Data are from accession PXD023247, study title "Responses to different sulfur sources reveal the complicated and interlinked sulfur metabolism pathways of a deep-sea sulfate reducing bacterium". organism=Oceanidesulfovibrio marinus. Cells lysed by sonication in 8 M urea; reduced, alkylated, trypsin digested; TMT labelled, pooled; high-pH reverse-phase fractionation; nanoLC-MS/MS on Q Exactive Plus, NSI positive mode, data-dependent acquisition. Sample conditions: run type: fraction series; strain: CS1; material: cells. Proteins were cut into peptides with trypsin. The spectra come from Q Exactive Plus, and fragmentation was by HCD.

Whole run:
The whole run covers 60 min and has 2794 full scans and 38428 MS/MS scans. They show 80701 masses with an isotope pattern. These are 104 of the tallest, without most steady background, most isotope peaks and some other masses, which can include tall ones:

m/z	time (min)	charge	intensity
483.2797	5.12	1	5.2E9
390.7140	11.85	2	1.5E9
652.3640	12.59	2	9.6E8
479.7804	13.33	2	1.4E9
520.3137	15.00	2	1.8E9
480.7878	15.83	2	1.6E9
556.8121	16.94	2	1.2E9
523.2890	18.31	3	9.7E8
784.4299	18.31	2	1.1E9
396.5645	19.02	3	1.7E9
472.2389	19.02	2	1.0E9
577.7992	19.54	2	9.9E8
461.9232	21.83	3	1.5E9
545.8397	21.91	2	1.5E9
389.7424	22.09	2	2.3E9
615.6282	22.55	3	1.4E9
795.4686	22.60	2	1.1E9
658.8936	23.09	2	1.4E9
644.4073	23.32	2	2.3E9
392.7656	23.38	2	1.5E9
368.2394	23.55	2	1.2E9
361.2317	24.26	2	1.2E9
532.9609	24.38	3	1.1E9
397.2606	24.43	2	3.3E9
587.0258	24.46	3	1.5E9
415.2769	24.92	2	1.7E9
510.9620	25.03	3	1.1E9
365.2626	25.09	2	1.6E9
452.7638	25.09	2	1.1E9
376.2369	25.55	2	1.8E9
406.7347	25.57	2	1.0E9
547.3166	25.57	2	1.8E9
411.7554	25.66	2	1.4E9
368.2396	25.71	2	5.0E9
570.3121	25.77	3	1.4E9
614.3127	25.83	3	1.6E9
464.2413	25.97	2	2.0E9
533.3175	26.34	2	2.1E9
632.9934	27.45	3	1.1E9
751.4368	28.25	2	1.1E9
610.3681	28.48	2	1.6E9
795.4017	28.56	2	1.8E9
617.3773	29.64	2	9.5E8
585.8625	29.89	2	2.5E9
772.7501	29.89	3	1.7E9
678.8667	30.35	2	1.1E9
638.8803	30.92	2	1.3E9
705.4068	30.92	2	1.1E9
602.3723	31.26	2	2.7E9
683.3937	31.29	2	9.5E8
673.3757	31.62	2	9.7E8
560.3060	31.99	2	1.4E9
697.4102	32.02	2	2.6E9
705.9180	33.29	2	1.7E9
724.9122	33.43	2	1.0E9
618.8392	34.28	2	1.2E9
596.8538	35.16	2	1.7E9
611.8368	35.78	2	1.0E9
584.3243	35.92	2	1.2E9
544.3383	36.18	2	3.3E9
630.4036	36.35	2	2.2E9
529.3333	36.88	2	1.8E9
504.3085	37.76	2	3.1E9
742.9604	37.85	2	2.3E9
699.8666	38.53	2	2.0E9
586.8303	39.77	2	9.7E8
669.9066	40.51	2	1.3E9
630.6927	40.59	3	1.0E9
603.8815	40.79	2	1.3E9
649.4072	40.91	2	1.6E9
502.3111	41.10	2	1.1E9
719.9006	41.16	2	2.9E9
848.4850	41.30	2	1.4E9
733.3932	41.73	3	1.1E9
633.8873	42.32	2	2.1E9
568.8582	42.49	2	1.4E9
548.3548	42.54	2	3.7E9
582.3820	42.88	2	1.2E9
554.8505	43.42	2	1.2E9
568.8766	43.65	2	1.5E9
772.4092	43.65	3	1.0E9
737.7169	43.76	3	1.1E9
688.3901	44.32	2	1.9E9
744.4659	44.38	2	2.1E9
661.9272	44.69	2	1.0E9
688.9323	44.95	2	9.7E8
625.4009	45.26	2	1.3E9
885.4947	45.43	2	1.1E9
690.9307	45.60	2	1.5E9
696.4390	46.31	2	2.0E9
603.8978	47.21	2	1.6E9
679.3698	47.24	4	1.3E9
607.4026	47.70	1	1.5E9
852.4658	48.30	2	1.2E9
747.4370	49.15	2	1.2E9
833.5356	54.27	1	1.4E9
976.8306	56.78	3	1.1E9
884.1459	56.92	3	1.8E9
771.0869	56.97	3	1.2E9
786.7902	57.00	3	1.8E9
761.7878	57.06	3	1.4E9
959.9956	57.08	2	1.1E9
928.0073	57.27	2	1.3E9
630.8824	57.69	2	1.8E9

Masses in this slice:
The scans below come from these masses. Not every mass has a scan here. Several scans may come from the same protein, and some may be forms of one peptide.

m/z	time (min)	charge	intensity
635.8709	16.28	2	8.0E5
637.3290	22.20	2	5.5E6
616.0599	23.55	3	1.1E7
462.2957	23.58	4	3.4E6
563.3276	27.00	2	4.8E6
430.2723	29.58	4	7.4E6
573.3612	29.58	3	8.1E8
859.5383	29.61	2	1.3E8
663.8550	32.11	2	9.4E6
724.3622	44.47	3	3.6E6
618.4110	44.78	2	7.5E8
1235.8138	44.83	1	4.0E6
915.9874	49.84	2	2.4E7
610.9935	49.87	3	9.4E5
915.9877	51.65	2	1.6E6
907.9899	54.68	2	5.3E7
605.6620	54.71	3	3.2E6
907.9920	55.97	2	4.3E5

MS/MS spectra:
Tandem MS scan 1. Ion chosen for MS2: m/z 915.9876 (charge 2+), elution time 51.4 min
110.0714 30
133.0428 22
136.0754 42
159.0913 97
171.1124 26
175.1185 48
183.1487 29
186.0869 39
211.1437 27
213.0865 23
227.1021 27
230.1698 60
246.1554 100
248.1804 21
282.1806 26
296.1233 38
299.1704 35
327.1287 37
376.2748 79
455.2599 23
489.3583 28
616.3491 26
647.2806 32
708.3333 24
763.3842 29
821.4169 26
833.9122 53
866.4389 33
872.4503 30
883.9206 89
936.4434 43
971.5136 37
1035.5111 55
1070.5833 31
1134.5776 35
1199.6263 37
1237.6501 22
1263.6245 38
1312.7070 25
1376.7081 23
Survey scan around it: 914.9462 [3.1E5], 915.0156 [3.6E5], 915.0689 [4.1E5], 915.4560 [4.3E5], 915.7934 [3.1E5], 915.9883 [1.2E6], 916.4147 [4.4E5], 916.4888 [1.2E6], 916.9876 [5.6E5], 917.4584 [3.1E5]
Top candidate: VGIGQLEVVDLSM[Oxidation]LDAR
Probability: 99%
Runners-up: -
Interpreted peaks: 246.1554 [y2], 1035.5111 [y9], 175.1185 [y1], 936.4434 [y8], 1263.6245 [y11], 1199.6263 [y11-64], 971.5136 [y9-64], 299.1704 [internal-IGQ], 1134.5776 [y10], 1070.5833 [y10-64], 872.4503 [y8-64], 821.4169 [y7], 1312.7070 [y12-64], 708.3333 [y6], 1376.7081 [y12], 455.2599 [b5]

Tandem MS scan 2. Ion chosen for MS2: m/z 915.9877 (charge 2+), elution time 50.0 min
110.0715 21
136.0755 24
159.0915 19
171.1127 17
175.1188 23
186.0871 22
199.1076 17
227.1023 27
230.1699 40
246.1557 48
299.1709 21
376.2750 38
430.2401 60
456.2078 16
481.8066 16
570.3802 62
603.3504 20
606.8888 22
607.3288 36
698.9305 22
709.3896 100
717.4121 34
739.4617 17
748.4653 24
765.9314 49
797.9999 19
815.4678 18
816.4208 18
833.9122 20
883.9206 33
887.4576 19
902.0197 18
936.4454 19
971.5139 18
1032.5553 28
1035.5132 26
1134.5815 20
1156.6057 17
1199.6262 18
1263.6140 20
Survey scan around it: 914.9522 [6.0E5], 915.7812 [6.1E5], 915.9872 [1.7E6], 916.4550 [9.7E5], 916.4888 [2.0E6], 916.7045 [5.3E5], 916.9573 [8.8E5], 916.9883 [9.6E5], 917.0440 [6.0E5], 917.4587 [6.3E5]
Same precursor as scan 1. The peaks in common include that scan's y1, y2, y8, y9, y10 and y11.
Top candidate: VGIGQLEVVDLSM[Oxidation]LDAR
Probability: 90%
Runners-up: -
Interpreted peaks: 246.1557 [y2], 1035.5132 [y9], 175.1188 [y1], 1263.6140 [y11], 1134.5815 [y10], 936.4454 [y8], 1199.6262 [y11-64], 971.5139 [y9-64]

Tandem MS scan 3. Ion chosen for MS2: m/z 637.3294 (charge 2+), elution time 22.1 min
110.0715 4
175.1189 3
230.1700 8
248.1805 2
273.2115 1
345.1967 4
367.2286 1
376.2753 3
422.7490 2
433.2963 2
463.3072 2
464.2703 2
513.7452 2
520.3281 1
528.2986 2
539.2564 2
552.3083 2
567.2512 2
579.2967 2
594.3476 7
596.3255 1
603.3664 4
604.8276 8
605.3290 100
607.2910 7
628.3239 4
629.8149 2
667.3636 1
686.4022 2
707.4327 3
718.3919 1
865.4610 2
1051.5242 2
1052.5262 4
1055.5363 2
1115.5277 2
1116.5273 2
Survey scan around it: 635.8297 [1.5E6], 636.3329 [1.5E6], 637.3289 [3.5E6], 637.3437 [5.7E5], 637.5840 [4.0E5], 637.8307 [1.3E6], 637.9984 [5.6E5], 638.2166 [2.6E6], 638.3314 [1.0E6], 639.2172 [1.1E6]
Top candidate: [TMT6plex]-DFDM[Oxidation]SGK[TMT6plex]
Probability: 90%
Runners-up: -
Interpreted peaks: 605.3290 [precursor-64^2], 230.1700 [intact tag], 607.2910 [b3], 603.3664 [y4-64], 345.1967 [b1], 628.3239 [precursor-18^2], 376.2753 [y1], 579.2967 [a3], 464.2703 [a2], 433.2963 [y2], 865.4610 [y6-64], 520.3281 [y3], 667.3636 [y4], 718.3919 [y5-64]

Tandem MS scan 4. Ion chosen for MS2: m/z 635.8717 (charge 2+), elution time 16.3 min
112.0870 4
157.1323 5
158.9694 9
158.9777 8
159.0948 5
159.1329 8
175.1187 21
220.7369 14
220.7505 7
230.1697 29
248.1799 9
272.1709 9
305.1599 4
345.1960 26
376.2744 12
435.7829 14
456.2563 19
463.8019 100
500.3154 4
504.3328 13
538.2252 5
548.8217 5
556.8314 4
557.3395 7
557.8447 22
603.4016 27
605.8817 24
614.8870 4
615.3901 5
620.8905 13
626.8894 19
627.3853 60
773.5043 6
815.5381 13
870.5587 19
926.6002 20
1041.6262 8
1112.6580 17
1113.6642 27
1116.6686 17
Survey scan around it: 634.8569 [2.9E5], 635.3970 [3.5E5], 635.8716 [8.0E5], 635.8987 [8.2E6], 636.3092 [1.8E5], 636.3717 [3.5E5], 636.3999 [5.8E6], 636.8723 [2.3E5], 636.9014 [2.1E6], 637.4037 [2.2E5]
Top candidate: unknown

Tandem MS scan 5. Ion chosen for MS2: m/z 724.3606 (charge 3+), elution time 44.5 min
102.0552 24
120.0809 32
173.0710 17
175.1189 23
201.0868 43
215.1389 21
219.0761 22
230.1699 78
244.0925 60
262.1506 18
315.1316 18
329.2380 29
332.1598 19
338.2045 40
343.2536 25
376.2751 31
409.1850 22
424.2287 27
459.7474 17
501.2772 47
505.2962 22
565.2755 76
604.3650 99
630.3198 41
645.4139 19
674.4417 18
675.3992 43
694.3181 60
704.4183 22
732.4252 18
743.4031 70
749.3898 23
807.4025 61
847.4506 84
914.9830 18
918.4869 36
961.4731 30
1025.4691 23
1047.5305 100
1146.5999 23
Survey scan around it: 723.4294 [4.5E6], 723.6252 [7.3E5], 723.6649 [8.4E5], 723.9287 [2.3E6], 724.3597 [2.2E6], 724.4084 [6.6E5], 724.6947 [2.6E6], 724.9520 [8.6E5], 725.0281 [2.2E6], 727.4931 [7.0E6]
Top candidate: [TMT6plex]-AFGVAGDAEVW[Dioxidation]LEGVM[Oxidation]SR
Probability: 90%
Runners-up: -
Interpreted peaks: 1047.5305 [b9], 604.3650 [b4], 847.4506 [b7], 230.1699 [intact tag], 565.2755 [y5], 743.4031 [y7-64], 807.4025 [y7], 244.0925 [internal-AGD], 694.3181 [y6], 501.2772 [y5-64], 675.3992 [b5], 201.0868 [internal-AE], 630.3198 [y6-64], 918.4869 [b8], 120.0809 [imm(F)], 961.4731 [y8-64], 102.0552 [imm(E)], 175.1189 [y1], 1146.5999 [b10], 1025.4691 [y8], 505.2962 [b3], 409.1850 [y3], 332.1598 [internal-W[Dioxidation]L], 262.1506 [y2], 315.1316 [internal-AGDA], 732.4252 [b6]

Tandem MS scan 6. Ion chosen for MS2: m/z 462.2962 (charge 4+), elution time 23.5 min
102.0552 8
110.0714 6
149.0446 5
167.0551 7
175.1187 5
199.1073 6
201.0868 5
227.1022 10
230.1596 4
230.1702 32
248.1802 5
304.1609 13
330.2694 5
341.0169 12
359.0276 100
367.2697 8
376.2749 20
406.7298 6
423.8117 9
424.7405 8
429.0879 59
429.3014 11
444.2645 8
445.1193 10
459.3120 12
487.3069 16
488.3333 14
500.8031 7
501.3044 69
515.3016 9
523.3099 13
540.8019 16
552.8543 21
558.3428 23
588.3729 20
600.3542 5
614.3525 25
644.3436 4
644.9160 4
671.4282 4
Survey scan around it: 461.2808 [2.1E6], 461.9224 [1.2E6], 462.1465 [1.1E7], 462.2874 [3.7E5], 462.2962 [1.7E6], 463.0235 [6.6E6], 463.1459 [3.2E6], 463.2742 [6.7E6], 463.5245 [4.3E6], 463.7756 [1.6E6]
Top candidate: K[TMT6plex]AELAEEIK[TMT6plex]K[TMT6plex]
Probability: 95%
Runners-up: -
Interpreted peaks: 230.1702 [intact tag], 558.3428 [b3], 552.8543 [y5^2], 376.2749 [y1], 588.3729 [y6^2], 488.3333 [y4^2], 429.3014 [b2], 423.8117 [y3^2], 102.0552 [imm(E)], 367.2697 [y2^2], 330.2694 [a1], 644.9160 [y7^2], 671.4282 [b4]

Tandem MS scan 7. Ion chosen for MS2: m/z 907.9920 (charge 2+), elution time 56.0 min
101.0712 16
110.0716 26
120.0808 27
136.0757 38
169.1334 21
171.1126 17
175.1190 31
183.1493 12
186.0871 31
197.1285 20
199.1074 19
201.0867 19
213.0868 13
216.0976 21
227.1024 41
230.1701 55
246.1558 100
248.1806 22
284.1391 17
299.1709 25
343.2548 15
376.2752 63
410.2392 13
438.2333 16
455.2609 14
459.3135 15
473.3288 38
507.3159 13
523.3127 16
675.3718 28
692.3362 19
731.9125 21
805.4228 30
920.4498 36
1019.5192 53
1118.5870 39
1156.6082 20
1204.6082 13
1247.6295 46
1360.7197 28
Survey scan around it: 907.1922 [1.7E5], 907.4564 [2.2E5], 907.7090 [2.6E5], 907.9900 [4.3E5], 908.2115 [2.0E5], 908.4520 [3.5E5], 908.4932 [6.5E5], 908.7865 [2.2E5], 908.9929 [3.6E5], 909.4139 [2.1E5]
Against scan 1, the neutral mass is about 15.99 Da lighter. Shared peaks include that scan's b5, y1 and y2. Shifted by that mass: that scan's y6 to 692.3362, y7 to 805.4228, y8 to 920.4498, y9 to 1019.5192, y10 to 1118.5870.
Top candidate: VGIGQLEVVDLSMLDAR
Probability: 99%
Runners-up: -
Interpreted peaks: 246.1558 [y2], 1019.5192 [y9], 1247.6295 [y11], 1118.5870 [y10], 920.4498 [y8], 175.1190 [y1], 805.4228 [y7], 1360.7197 [y12], 299.1709 [internal-IGQ], 692.3362 [y6], 438.2333 [b5-17], 101.0712 [imm(Q)], 455.2609 [b5]

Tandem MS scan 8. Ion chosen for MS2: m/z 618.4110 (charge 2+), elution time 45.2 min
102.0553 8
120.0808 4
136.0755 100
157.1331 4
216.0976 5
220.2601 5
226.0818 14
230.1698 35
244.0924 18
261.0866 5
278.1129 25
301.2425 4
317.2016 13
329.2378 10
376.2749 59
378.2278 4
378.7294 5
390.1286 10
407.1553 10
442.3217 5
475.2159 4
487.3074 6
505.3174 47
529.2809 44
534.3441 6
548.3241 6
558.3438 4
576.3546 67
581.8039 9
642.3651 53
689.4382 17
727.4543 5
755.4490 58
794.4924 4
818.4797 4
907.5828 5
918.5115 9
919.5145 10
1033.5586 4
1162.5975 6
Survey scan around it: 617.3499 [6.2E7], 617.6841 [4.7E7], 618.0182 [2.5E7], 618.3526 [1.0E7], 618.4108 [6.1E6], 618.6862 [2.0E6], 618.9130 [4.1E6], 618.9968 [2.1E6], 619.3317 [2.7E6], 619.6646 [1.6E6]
Top candidate: [TMT6plex]-VIFIGTK[TMT6plex]
Probability: 90%
Runners-up: -
Interpreted peaks: 376.2749 [y1], 230.1698 [intact tag], 329.2378 [b1], 534.3441 [y3], 907.5828 [y6], 442.3217 [b2], 301.2425 [a1], 120.0808 [imm(F)], 794.4924 [y5]
Apparently also in the isolation window: [TMT6plex]-SPDIIYNELAEK[TMT6plex] [z=3] - 505.3174 [y2], 529.2809 [b3], 576.3546 [y3], 642.3651 [b4], 689.4382 [y4], 755.4490 [b5], 818.4797 [y5], 918.5115 [b6]

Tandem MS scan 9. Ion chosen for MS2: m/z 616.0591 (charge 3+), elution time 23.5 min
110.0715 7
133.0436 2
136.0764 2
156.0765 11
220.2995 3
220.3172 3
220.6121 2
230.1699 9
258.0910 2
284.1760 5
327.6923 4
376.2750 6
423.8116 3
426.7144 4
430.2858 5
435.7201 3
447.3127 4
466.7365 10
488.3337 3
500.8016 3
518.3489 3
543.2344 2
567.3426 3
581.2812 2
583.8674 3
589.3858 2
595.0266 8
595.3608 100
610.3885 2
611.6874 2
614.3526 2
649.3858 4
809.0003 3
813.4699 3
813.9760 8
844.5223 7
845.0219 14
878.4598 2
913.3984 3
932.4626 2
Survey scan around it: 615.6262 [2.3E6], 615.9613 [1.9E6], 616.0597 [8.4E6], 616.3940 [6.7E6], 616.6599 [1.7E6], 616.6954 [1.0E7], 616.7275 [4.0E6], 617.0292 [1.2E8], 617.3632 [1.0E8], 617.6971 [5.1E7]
Top candidate: K[TMT6plex]AELAEEIK[TMT6plex]K[TMT6plex]
Probability: 50%
Runners-up: [TMT6plex]-KAELAEEIK[TMT6plex]K[TMT6plex], probability 10%
Interpreted peaks for the leading candidate: 230.1699 [intact tag], 376.2750 [y1], 488.3337 [y4^2], 423.8116 [y3^2], 610.3885 [precursor-17^3]

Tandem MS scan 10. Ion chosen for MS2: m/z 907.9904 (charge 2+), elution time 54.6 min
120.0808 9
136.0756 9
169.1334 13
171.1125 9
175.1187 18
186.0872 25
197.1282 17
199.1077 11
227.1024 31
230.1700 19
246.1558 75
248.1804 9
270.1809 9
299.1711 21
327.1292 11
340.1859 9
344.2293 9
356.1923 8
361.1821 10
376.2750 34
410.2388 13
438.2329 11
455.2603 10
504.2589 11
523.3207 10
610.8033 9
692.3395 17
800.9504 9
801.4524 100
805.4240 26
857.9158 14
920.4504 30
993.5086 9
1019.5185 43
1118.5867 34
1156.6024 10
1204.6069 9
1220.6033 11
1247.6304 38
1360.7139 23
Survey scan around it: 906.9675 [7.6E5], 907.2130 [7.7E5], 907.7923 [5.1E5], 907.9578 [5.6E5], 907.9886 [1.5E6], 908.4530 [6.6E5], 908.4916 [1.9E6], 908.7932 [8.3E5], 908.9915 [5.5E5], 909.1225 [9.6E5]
The same precursor as scan 7. Shared peaks include scan 7's y2, y6, y7, y8, y9, y10, y11 and y12.
Top candidate: VGIGQLEVVDLSMLDAR
Probability: 99%
Runners-up: -
Interpreted peaks: 246.1558 [y2], 1019.5185 [y9], 1247.6304 [y11], 1118.5867 [y10], 920.4504 [y8], 805.4240 [y7], 186.0872 [internal-GQ], 1360.7139 [y12], 299.1711 [internal-IGQ], 175.1187 [y1], 692.3395 [y6], 438.2329 [b5-17], 455.2603 [b5], 361.1821 [y3], 270.1809 [b3], 171.1125 [internal-GI], 356.1923 [internal-GIGQ]

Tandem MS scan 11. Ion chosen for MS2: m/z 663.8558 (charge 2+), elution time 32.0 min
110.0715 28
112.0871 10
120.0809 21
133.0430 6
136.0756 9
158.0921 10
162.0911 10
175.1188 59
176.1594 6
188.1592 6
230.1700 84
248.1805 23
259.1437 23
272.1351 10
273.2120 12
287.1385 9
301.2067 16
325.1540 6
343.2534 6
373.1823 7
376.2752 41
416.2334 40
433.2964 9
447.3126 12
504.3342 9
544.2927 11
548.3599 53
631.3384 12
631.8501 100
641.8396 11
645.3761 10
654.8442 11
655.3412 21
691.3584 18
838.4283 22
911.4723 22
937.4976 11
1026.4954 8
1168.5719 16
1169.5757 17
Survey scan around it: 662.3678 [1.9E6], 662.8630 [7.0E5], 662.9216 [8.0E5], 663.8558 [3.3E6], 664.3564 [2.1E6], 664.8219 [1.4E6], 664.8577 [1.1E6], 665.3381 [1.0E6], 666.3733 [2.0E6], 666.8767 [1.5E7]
Top candidate: [TMT6plex]-ADQFFVTNR
Probability: 99%
Runners-up: -
Interpreted peaks: 230.1700 [intact tag], 175.1188 [y1], 416.2334 [b2], 838.4283 [b5], 911.4723 [y7], 655.3412 [precursor-17^2], 120.0809 [imm(F)], 691.3584 [b4], 301.2067 [b1], 273.2120 [a1], 654.8442 [precursor-18^2], 937.4976 [b6], 544.2927 [b3], 158.0921 [y1-17], 112.0871 [imm(R-17)], 272.1351 [y2-17], 1026.4954 [y8], 373.1823 [y3-17]

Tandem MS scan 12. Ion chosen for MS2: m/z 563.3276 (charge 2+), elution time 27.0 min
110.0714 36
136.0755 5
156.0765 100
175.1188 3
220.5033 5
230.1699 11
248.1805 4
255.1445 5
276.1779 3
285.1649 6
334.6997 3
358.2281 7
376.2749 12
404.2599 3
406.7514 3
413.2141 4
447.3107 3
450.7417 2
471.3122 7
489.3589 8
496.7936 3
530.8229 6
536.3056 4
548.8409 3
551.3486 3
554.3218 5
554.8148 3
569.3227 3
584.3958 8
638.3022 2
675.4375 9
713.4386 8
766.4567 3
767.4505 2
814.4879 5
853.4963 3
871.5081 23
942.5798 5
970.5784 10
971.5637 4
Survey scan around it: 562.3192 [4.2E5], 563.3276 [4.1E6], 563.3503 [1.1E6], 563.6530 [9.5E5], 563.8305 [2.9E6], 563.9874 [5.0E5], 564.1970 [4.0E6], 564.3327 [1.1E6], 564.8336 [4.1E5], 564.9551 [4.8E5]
Top candidate: [TMT6plex]-QLLETGVH
Probability: 99%
Runners-up: -
Interpreted peaks: 156.0765 [y1], 110.0714 [imm(H)], 871.5081 [b6], 230.1699 [intact tag], 970.5784 [b7], 584.3958 [b3], 713.4386 [b4], 471.3122 [b2], 358.2281 [b1], 255.1445 [y2], 942.5798 [a7], 554.3218 [precursor-18^2], 814.4879 [b5], 413.2141 [y4], 554.8148 [precursor-17^2], 853.4963 [b6-18]

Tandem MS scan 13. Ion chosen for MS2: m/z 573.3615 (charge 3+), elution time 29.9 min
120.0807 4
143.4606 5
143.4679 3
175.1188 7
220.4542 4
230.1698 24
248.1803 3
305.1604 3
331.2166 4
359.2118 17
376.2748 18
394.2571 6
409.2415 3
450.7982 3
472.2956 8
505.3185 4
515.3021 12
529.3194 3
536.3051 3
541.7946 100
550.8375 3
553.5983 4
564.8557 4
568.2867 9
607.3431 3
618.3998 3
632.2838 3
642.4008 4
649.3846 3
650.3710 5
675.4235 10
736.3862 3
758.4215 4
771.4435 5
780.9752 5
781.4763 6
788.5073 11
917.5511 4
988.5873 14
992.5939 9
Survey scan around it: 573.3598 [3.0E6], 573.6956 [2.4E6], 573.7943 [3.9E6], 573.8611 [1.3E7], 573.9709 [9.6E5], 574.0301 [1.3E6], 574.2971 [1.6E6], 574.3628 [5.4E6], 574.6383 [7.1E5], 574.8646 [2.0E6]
Top candidate: [TMT6plex]-K[TMT6plex]AELAEEIK[TMT6plex]
Probability: 90%
Runners-up: -
Interpreted peaks: 230.1698 [intact tag], 376.2748 [y1], 394.2571 [b3^2], 550.8375 [b6^2], 618.3998 [y3], 450.7982 [b4^2]

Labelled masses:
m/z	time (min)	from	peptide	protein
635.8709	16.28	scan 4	unknown	-
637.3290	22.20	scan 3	[TMT6plex]-DFDM[Oxidation]SGK[TMT6plex]	inorganic diphosphatase (A0A6M4XCM7)
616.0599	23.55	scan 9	K[TMT6plex]AELAEEIK[TMT6plex]K[TMT6plex] (only a guess)	inorganic diphosphatase (A0A6M4XCM7), if the peptide is right
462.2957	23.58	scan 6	K[TMT6plex]AELAEEIK[TMT6plex]K[TMT6plex]	inorganic diphosphatase (A0A6M4XCM7)
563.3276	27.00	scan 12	[TMT6plex]-QLLETGVH	rpsB
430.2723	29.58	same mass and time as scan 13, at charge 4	[TMT6plex]-K[TMT6plex]AELAEEIK[TMT6plex]	inorganic diphosphatase (A0A6M4XCM7)
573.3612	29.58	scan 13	[TMT6plex]-K[TMT6plex]AELAEEIK[TMT6plex]	inorganic diphosphatase (A0A6M4XCM7)
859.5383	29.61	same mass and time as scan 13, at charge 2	[TMT6plex]-K[TMT6plex]AELAEEIK[TMT6plex]	inorganic diphosphatase (A0A6M4XCM7)
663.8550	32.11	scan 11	[TMT6plex]-ADQFFVTNR	rpsB
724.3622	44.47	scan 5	[TMT6plex]-AFGVAGDAEVW[Dioxidation]LEGVM[Oxidation]SR	inorganic diphosphatase (A0A6M4XCM7)
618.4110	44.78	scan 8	[TMT6plex]-VIFIGTK[TMT6plex]	rpsB
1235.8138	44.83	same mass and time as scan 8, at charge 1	[TMT6plex]-VIFIGTK[TMT6plex]	rpsB
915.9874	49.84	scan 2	VGIGQLEVVDLSM[Oxidation]LDAR	inorganic diphosphatase (A0A6M4XCM7)
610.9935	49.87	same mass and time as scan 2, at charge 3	VGIGQLEVVDLSM[Oxidation]LDAR	inorganic diphosphatase (A0A6M4XCM7)
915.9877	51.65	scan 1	VGIGQLEVVDLSM[Oxidation]LDAR	inorganic diphosphatase (A0A6M4XCM7)
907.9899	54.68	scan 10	VGIGQLEVVDLSMLDAR	inorganic diphosphatase (A0A6M4XCM7)
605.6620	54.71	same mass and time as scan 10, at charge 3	VGIGQLEVVDLSMLDAR	inorganic diphosphatase (A0A6M4XCM7)
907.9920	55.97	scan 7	VGIGQLEVVDLSMLDAR	inorganic diphosphatase (A0A6M4XCM7)

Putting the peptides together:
- Scans 1, 2, 3, 5, 6, 7, 10 and 13: 5 peptides of inorganic diphosphatase (DQK91_20870, A0A6M4XCM7). These scans cover residues 204-210, 212-238 and 274-291 of its 306 residues. Scan 9 may belong here too.
- Scans 8, 11 and 12: 3 peptides of Small ribosomal subunit protein uS2 (rpsB, A0A6P1ZKW0). These scans cover residues 8-15, 67-73 and 87-95 of its 313 residues.